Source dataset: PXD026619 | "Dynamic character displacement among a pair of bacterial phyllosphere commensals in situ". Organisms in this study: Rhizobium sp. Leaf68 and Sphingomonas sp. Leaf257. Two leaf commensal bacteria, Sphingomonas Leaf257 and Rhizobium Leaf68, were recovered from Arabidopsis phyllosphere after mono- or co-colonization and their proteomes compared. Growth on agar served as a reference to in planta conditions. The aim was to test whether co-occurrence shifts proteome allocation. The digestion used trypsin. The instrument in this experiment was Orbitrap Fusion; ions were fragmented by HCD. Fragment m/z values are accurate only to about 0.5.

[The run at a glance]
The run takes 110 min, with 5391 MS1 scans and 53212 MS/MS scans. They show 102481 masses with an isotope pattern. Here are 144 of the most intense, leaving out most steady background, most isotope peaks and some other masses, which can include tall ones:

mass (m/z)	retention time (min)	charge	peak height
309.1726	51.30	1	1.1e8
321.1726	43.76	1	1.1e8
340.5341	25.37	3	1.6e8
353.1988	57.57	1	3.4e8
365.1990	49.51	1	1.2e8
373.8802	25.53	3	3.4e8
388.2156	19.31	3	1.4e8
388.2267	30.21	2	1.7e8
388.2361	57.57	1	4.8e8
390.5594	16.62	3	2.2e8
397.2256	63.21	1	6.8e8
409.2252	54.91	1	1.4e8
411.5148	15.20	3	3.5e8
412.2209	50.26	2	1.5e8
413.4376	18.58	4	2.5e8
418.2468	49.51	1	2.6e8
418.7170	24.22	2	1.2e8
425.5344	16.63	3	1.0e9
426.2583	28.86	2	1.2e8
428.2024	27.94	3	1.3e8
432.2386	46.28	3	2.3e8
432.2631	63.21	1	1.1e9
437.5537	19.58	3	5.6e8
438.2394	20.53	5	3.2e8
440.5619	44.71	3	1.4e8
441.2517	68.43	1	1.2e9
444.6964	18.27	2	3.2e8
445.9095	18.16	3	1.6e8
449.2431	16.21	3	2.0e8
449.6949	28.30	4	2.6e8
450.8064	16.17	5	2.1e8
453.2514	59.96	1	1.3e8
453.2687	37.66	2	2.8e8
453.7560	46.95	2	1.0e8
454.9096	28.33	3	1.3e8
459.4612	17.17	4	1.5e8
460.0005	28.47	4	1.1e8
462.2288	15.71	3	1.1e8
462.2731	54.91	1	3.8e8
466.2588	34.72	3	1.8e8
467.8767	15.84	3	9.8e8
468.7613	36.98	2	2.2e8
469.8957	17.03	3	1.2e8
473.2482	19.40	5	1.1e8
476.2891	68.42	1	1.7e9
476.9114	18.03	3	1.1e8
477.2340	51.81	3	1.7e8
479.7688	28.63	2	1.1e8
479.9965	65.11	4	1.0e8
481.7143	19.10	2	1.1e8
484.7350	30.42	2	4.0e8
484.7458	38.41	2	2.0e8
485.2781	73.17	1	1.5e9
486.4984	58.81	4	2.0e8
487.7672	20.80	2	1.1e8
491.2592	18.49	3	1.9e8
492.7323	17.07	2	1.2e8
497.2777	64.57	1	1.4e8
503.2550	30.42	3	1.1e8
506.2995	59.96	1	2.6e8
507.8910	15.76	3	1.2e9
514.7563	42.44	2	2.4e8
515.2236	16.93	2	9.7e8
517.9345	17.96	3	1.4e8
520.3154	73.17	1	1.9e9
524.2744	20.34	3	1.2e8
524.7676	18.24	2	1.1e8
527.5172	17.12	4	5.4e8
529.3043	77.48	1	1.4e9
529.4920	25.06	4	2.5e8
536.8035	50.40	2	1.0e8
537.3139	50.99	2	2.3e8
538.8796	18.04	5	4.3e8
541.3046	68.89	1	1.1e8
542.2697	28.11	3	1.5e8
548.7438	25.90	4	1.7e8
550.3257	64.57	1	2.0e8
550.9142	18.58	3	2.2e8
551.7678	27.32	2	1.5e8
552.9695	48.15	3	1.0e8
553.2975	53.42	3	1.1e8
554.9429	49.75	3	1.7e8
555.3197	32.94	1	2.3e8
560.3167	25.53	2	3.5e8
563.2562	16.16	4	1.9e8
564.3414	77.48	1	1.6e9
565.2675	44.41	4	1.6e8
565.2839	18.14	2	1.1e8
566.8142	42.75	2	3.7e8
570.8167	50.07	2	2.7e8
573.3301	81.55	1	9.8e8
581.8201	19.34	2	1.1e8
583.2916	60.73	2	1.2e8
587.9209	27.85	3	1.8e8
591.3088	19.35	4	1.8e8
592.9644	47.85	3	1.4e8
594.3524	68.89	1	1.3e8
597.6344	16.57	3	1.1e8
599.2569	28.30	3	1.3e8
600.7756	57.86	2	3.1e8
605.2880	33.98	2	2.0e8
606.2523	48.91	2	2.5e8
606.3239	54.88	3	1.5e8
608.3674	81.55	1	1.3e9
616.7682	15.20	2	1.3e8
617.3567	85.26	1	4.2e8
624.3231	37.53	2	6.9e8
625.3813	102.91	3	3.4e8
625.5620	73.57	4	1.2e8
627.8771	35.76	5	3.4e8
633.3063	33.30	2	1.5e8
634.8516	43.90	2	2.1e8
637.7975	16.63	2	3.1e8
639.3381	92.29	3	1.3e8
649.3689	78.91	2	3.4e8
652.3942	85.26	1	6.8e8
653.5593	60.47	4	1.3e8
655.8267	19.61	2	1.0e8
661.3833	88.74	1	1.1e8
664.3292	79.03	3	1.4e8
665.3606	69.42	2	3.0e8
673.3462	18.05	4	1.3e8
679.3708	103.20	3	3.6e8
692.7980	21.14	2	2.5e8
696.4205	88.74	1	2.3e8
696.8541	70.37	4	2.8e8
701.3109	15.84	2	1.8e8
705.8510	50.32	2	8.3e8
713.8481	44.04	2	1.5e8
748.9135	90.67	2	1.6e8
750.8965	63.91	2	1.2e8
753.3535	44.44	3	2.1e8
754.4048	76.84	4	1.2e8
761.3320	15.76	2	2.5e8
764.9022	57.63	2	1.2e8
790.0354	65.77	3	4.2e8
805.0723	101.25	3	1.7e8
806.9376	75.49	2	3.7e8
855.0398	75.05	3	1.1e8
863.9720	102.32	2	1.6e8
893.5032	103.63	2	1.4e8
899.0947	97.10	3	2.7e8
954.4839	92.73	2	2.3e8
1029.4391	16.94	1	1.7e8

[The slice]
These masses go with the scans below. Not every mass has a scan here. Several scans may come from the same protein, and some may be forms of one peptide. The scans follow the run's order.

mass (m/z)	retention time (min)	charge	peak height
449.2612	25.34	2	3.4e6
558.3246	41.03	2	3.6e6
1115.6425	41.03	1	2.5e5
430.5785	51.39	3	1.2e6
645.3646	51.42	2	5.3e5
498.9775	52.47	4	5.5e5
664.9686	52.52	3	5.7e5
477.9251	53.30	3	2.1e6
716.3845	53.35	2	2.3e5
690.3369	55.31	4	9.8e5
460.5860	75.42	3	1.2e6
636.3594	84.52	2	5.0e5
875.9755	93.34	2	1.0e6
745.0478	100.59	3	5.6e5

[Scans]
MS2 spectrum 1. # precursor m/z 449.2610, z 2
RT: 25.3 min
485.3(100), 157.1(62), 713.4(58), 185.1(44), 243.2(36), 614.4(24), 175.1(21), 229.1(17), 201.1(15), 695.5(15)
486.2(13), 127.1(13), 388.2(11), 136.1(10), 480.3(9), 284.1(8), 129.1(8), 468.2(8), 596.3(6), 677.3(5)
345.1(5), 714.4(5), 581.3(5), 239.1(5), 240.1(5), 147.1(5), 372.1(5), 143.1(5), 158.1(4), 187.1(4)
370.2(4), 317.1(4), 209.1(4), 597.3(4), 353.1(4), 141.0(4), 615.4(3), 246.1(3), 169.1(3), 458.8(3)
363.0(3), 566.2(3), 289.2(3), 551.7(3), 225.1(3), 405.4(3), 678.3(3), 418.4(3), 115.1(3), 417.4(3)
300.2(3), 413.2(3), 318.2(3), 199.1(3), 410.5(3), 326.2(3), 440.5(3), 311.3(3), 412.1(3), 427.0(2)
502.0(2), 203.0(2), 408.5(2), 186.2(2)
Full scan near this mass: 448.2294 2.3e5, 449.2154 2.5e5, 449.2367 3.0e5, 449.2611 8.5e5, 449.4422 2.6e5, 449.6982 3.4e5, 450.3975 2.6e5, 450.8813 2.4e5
Assignment: AIVEPAAAR
Assignment confidence: 99%
Alternative assignments: none
From: DNA-binding FadR family transcriptional regulator (GGR46_002273, A0A7W6NXM2, Sphingomonas kyeonggiensis)
Explained peaks: 175.1 is y1, 246.1 is y2, 317.1 is y3, 388.2 is y4, 485.3 is y5, 243.2 is y5++, 614.4 is y6, 713.4 is y7, 185.1 is b2, 284.1 is b3, 413.2 is b4, 581.3 is b6, 229.1 is y2-NH3, 300.2 is y3-NH3, 468.2 is y5-NH3, 596.3 is y6-H2O, 157.1 is a2 or y1-H2O, 695.5 is a8 or y7-H2O, 486.2 is y5 M+1, 615.4 is y6 M+1, 714.4 is y7 M+1

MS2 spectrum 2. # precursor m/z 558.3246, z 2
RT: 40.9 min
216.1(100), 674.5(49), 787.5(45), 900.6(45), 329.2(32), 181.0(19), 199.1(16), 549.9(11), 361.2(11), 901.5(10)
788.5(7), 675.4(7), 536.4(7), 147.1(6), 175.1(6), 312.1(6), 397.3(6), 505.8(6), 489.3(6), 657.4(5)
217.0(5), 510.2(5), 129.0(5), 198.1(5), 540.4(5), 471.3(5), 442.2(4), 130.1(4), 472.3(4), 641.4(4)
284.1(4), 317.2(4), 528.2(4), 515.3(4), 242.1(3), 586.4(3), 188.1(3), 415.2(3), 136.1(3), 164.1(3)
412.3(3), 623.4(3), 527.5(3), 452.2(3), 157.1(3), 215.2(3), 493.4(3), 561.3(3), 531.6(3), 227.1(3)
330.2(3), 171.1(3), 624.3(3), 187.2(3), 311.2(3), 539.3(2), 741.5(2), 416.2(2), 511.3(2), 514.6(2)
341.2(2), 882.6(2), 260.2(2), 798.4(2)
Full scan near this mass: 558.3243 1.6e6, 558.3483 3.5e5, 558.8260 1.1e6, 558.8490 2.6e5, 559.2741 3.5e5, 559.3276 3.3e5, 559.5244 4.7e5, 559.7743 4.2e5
Assignment: SQLINAQTIK
Assignment confidence: 99%
Alternative assignments: none
From: TonB-dependent receptor (N4G62_16455, A0ABU5LUL4, Sphingomonas sanguinis)
Explained peaks: 147.1 is y1, 260.2 is y2, 361.2 is y3, 489.3 is y4, 674.5 is y6, 787.5 is y7, 900.6 is y8, 216.1 is b2, 329.2 is b3, 442.2 is b4, 471.3 is y4-H2O, 657.4 is y6-NH3, 882.6 is y8-H2O, 198.1 is b2-H2O, 199.1 is b2-NH3, 311.2 is b3-H2O, 312.1 is b3-NH3, 539.3 is b5-NH3, 188.1 is a2, 675.4 is y6 M+1, 788.5 is y7 M+1, 901.5 is y8 M+1

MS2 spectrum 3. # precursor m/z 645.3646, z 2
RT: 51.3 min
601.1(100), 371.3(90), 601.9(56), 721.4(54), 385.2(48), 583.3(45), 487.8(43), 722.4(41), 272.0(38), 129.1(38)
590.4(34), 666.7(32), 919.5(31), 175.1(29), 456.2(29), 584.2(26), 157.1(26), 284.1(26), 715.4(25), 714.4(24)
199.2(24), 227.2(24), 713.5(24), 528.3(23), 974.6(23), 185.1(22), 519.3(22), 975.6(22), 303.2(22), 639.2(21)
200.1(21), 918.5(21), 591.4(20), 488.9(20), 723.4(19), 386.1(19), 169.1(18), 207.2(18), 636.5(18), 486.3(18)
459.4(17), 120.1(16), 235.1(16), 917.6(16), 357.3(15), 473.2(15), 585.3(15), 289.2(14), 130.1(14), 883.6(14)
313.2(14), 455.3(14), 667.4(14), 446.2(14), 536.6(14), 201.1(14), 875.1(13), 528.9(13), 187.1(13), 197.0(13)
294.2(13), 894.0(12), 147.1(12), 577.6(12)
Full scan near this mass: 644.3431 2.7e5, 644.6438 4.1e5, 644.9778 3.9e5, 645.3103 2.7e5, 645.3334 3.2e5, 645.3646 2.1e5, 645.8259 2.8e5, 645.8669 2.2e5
Assignment: SFTAGIKVDPVR
Assignment confidence: 99%
Alternative assignments: none
From: TonB-dependent receptor (N4G62_16455, A0ABU5LUL4, Sphingomonas sanguinis)
Explained peaks: 175.1 is y1, 371.3 is y3, 486.3 is y4, 713.5 is y6, 357.3 is y6++, 883.6 is y8, 528.3 is y10++, 235.1 is b2, 919.5 is b9, 157.1 is y1-H2O, 446.2 is b5-H2O, 207.2 is a2, 636.5 is precursor-H2O++, 120.1 is Imm-F

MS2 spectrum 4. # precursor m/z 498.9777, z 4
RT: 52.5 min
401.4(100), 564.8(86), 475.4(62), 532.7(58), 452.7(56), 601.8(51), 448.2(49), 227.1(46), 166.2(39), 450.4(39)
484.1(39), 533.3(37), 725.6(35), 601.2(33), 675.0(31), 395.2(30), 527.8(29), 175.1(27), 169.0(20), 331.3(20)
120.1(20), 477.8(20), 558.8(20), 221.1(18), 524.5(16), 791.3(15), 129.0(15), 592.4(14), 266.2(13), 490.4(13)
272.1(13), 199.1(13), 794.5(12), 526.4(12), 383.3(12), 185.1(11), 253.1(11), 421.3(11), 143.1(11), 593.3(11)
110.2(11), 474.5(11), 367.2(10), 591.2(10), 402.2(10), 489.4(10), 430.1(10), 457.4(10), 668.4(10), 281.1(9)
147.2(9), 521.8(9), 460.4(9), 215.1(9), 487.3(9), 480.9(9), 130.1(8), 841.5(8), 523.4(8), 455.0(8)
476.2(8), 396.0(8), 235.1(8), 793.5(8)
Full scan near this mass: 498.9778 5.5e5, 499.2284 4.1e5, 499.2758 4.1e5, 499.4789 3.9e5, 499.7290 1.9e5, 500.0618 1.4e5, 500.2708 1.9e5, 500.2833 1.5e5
Assignment: EGPEMTFHDFTGTPDRR
Assignment confidence: 99%
Alternative assignments: none
From: Endonuclease/exonuclease/phosphatase family protein (N4G62_03590, A0ABU5LME4, Sphingomonas sanguinis)
Explained peaks: 175.1 is y1, 331.3 is y2, 166.2 is y2++, 475.4 is y8++, 532.7 is y9++, 601.2 is y10++, 401.4 is y10+++, 675.0 is y11++, 450.4 is y11+++, 725.6 is y12++, 484.1 is y12+++, 527.8 is y13+++, 169.0 is b2-H2O, 266.2 is b3-H2O, 110.2 is Imm-H, 120.1 is Imm-F

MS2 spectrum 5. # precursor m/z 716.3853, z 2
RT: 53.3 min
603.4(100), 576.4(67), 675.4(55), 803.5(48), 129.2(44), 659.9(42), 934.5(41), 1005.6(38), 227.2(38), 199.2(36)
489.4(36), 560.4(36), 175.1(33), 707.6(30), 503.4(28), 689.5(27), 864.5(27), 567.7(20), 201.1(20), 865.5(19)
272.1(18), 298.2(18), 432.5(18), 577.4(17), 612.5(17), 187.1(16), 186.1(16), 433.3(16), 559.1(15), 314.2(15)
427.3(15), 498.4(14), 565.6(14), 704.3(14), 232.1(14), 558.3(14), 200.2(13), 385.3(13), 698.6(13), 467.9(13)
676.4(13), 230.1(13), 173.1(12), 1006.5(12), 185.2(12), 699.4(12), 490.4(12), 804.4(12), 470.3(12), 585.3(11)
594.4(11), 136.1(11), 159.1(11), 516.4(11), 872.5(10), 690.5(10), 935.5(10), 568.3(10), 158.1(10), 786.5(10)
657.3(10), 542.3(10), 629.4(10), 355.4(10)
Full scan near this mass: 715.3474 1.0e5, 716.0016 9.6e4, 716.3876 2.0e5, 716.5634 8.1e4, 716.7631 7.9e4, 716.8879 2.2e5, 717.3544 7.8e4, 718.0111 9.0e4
Assignment: LLAEAMKDTLNGR
Assignment confidence: 99%
Alternative assignments: none
From: Ferrochelatase (hemH, A0A7Y7QYL9, Sphingomonas sanguinis)
Explained peaks: 175.1 is y1, 232.1 is y2, 560.4 is y5, 675.4 is y6, 803.5 is y7, 934.5 is y8, 467.9 is y8++, 1005.6 is y9, 503.4 is y9++, 603.4 is y11++, 659.9 is y12++, 227.2 is b2, 298.2 is b3, 427.3 is b4, 498.4 is b5, 629.4 is b6, 872.5 is b8, 158.1 is y1-NH3, 542.3 is y5-H2O, 786.5 is y7-NH3, 199.2 is a2, 470.3 is a5, 707.6 is precursor-H2O++, 676.4 is y6 M+1, 804.4 is y7 M+1, 935.5 is y8 M+1, 1006.5 is y9 M+1

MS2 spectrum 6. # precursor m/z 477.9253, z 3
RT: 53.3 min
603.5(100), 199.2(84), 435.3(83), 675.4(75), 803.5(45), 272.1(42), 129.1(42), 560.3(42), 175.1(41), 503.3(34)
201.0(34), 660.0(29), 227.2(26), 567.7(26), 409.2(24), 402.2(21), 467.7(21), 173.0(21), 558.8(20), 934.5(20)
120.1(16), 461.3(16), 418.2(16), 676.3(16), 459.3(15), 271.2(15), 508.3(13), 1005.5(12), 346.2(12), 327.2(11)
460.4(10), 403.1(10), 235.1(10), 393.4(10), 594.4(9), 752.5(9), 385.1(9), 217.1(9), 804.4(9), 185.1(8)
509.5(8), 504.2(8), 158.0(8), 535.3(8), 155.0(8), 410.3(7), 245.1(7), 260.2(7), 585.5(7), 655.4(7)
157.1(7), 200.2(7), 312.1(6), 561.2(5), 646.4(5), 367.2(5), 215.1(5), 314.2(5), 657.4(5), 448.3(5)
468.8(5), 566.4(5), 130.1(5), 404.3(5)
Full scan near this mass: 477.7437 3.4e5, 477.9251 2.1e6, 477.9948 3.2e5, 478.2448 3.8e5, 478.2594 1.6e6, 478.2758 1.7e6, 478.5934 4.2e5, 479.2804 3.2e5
The same neutral mass as scan 5, in a different charge state and at about the same time. Recurring here: that scan's y6, y7, y8, y8++, y9, y9++, y11++ and y12++.
Assignment: LLAEAMKDTLNGR
Assignment confidence: 99%
Alternative assignments: none
From: Ferrochelatase (hemH, A0A7Y7QYL9, Sphingomonas sanguinis)
Explained peaks: 175.1 is y1, 346.2 is y3, 459.3 is y4, 560.3 is y5, 675.4 is y6, 803.5 is y7, 402.2 is y7++, 934.5 is y8, 467.7 is y8++, 1005.5 is y9, 503.3 is y9++, 567.7 is y10++, 603.5 is y11++, 660.0 is y12++, 227.2 is b2, 157.1 is y1-H2O, 158.0 is y1-NH3, 215.1 is y2-NH3, 657.4 is y6-H2O, 393.4 is y7-H2O++, 558.8 is y10-H2O++, 594.4 is y11-H2O++, 409.2 is b4-H2O, 199.2 is a2, 410.3 is b4-H2O M+1, 561.2 is y5 M+1, 676.3 is y6 M+1, 804.4 is y7 M+1

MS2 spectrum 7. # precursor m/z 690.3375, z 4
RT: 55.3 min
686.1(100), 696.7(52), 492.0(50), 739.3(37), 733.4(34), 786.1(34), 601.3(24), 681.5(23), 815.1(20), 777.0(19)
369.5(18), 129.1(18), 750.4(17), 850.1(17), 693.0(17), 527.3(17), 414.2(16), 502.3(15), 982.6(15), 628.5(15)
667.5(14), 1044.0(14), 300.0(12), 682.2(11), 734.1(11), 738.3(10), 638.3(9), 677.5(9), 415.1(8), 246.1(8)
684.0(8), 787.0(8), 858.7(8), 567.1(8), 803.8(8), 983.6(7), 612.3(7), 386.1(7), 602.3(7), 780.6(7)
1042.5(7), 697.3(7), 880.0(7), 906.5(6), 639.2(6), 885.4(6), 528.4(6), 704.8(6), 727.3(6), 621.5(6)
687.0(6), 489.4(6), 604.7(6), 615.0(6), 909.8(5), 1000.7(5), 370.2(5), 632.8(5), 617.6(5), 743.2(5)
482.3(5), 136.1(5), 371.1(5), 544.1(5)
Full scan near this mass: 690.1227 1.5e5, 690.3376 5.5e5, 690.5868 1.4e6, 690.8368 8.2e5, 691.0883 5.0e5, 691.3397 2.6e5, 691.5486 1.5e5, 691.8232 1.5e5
Assignment: no confident match

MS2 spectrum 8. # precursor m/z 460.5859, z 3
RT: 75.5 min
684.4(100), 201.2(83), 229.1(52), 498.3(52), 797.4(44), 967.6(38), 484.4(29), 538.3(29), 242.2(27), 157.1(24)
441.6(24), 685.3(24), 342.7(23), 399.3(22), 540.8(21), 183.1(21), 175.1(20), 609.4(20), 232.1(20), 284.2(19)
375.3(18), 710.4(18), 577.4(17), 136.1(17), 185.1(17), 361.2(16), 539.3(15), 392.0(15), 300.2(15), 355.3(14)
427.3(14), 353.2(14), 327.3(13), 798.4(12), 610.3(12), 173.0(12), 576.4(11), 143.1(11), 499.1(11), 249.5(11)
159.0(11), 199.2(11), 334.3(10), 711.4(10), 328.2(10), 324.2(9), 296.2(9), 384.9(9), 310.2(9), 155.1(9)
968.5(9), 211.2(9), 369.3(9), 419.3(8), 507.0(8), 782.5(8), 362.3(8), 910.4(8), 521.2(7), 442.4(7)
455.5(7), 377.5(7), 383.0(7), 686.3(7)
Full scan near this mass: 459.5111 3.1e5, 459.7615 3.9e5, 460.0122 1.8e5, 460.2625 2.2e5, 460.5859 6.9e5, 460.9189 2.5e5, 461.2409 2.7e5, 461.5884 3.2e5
Assignment: VEALGLIWHEGR
Assignment confidence: 99%
Alternative assignments: none
From: Glutathionylspermidine synthase family protein (N4G62_06270, A0ABU5LNY5, Sphingomonas sanguinis)
Explained peaks: 175.1 is y1, 232.1 is y2, 361.2 is y3, 498.3 is y4, 684.4 is y5, 342.7 is y5++, 797.4 is y6, 399.3 is y6++, 910.4 is y7, 967.6 is y8, 484.4 is y8++, 540.8 is y9++, 576.4 is y10++, 229.1 is b2, 300.2 is b3, 201.2 is a2, 159.0 is Imm-W, 499.1 is y4 M+1, 685.3 is y5 M+1, 798.4 is y6 M+1, 968.5 is y8 M+1

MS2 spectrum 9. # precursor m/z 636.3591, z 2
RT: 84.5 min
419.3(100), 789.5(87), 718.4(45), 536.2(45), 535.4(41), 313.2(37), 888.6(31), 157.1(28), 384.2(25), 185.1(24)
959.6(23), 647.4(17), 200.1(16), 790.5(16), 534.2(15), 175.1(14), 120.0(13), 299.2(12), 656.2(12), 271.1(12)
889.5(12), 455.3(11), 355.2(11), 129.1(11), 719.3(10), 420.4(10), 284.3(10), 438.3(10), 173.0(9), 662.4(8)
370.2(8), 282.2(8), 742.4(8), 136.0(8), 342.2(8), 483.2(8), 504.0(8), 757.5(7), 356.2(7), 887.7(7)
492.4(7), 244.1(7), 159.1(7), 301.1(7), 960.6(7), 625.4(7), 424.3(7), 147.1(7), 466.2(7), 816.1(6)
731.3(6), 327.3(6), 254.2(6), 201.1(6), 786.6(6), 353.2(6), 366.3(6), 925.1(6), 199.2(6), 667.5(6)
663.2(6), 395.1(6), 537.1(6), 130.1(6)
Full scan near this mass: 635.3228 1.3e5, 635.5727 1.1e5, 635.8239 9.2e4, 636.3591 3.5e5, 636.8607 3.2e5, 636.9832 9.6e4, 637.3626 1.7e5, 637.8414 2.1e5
Assignment: LAQAVAALDPFR
Assignment confidence: 99%
Alternative assignments: none
From: ATPase (N4G62_15485, A0ABU5LUK8, Sphingomonas sanguinis)
Explained peaks: 175.1 is y1, 419.3 is y3, 534.2 is y4, 647.4 is y5, 718.4 is y6, 789.5 is y7, 888.6 is y8, 959.6 is y9, 185.1 is b2, 313.2 is b3, 384.2 is b4, 483.2 is b5, 625.4 is b7, 535.4 is y10-H2O++, 366.3 is b4-H2O, 455.3 is a5, 157.1 is a2 or y1-H2O, 120.0 is Imm-F, 420.4 is y3 M+1, 719.3 is y6 M+1, 790.5 is y7 M+1, 889.5 is y8 M+1, 960.6 is y9 M+1

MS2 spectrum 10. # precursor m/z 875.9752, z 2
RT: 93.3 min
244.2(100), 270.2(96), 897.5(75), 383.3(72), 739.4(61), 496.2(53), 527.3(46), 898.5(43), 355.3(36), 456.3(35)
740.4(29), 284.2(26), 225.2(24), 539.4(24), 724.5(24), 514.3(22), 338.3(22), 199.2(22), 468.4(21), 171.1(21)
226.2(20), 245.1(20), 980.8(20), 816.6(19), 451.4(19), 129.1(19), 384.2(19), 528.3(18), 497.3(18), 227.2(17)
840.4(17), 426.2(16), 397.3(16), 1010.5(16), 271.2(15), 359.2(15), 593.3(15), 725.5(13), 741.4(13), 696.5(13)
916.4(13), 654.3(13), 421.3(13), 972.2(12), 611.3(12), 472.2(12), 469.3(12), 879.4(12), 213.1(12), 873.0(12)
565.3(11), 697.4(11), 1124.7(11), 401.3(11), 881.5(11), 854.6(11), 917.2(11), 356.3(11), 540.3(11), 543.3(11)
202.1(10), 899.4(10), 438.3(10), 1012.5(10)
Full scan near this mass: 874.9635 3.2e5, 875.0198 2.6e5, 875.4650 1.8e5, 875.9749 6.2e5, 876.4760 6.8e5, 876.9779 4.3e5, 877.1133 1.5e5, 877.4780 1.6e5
Assignment: IGVLLMNLGTPDAPDPK
Assignment confidence: 99%
Alternative assignments: none
From: Ferrochelatase (hemH, A0A7Y7QYL9, Sphingomonas sanguinis)
Explained peaks: 244.2 is y2, 359.2 is y3, 456.3 is y4, 527.3 is y5, 739.4 is y7, 840.4 is y8, 897.5 is y9, 1010.5 is y10, 1124.7 is y11, 171.1 is b2, 270.2 is b3, 383.3 is b4, 496.2 is b5, 854.6 is b8, 1012.5 is b10, 129.1 is y1-H2O, 879.4 is y9-H2O, 724.5 is b7-NH3, 355.3 is a4, 468.4 is a5, 384.2 is b4 M+1, 497.3 is b5 M+1, 528.3 is y5 M+1, 725.5 is b7-NH3 M+1, 740.4 is y7 M+1, 898.5 is y9 M+1

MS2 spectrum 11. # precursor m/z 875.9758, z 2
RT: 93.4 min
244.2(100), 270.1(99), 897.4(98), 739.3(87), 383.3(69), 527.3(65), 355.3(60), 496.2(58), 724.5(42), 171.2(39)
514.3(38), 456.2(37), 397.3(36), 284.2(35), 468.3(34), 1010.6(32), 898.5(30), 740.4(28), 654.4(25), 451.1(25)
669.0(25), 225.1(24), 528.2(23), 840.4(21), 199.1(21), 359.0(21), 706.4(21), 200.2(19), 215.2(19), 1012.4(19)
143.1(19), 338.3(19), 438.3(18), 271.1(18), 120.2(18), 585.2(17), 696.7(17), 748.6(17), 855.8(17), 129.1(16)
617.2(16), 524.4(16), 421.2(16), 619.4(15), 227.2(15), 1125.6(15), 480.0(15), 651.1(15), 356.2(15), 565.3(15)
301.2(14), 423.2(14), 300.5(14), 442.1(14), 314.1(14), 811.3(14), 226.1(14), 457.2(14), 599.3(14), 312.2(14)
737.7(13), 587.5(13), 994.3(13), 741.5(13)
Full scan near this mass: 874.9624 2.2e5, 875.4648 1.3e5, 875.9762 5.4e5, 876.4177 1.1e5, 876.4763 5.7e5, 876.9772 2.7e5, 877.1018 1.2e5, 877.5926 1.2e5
The same precursor as scan 10 and at about the same time. The peaks in common include scan 10's y2, y3, y4, y5, y7, y8, y9 and y10.
Assignment: IGVLLMNLGTPDAPDPK
Assignment confidence: 99%
Alternative assignments: none
From: Ferrochelatase (hemH, A0A7Y7QYL9, Sphingomonas sanguinis)
Explained peaks: 244.2 is y2, 359.0 is y3, 456.2 is y4, 527.3 is y5, 739.3 is y7, 840.4 is y8, 897.4 is y9, 1010.6 is y10, 171.2 is b2, 270.1 is b3, 383.3 is b4, 496.2 is b5, 1012.4 is b10, 129.1 is y1-H2O, 438.3 is y4-H2O, 724.5 is b7-NH3, 143.1 is a2, 355.3 is a4, 468.3 is a5, 599.3 is a6, 457.2 is y4 M+1, 528.2 is y5 M+1, 740.4 is y7 M+1, 898.5 is y9 M+1

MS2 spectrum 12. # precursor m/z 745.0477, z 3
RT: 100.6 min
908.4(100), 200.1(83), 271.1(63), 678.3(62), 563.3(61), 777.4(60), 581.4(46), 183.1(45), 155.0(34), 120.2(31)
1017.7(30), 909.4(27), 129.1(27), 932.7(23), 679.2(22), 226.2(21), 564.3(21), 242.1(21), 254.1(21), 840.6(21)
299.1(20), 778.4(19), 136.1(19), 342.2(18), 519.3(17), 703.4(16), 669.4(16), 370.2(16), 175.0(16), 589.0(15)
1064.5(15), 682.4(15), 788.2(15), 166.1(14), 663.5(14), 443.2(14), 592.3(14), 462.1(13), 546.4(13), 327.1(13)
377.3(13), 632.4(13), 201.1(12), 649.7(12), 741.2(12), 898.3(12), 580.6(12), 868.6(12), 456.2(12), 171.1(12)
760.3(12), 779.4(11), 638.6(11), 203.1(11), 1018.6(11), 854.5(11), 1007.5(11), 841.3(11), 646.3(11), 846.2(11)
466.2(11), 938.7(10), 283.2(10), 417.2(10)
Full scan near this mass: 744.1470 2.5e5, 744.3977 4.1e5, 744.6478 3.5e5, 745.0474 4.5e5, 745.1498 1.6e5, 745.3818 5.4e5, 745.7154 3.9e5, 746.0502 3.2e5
Assignment: AQAVALKDAFGPGVMVDWAMR
Assignment confidence: 99%
Alternative assignments: none
From: Ferrochelatase (hemH, A0A7Y7QYL9, Sphingomonas sanguinis)
Explained peaks: 175.0 is y1, 377.3 is y3, 563.3 is y4, 678.3 is y5, 777.4 is y6, 908.4 is y7, 1007.5 is y8, 1064.5 is y9, 581.4 is y10++, 840.6 is y15++, 932.7 is y17++, 1017.7 is y19++, 200.1 is b2, 271.1 is b3, 370.2 is b4, 682.4 is b7, 868.6 is b9, 663.5 is b14++, 183.1 is b2-NH3, 254.1 is b3-NH3, 120.2 is Imm-F, 564.3 is y4 M+1, 679.2 is y5 M+1, 909.4 is y7 M+1

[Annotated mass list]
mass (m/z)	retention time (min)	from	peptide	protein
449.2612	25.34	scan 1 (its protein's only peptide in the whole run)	AIVEPAAAR	DNA-binding FadR family transcriptional regulator (A0A7W6NXM2) (rests on one peptide)
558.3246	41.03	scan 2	SQLINAQTIK	TonB-dependent receptor (A0ABU5LUL4)
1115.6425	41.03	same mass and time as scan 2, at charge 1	SQLINAQTIK	TonB-dependent receptor (A0ABU5LUL4)
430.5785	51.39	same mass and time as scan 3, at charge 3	SFTAGIKVDPVR	TonB-dependent receptor (A0ABU5LUL4)
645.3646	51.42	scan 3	SFTAGIKVDPVR	TonB-dependent receptor (A0ABU5LUL4)
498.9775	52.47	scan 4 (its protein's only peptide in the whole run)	EGPEMTFHDFTGTPDRR	Endonuclease/exonuclease/phosphatase family protein (A0ABU5LME4) (rests on one peptide)
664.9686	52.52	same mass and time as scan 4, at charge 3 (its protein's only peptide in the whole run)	EGPEMTFHDFTGTPDRR	Endonuclease/exonuclease/phosphatase family protein (A0ABU5LME4) (rests on one peptide)
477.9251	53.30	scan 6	LLAEAMKDTLNGR	hemH
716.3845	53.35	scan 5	LLAEAMKDTLNGR	hemH
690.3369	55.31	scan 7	unknown	-
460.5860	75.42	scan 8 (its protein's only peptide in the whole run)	VEALGLIWHEGR	Glutathionylspermidine synthase family protein (A0ABU5LNY5) (rests on one peptide)
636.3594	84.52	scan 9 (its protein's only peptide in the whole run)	LAQAVAALDPFR	ATPase (A0ABU5LUK8) (rests on one peptide)
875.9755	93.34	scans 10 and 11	IGVLLMNLGTPDAPDPK	hemH
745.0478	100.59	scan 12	AQAVALKDAFGPGVMVDWAMR	hemH

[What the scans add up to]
- Scans 2 and 3: 2 peptides of TonB-dependent receptor (N4G62_16455, A0ABU5LUL4, Sphingomonas sanguinis). These scans cover residues 765-776 and 838-847 of its 1023 residues.
- Scans 5, 6, 10, 11 and 12: 3 peptides of Ferrochelatase (hemH, A0A7Y7QYL9, Sphingomonas sanguinis). These scans cover residues 14-30, 90-110 and 227-239 of its 337 residues.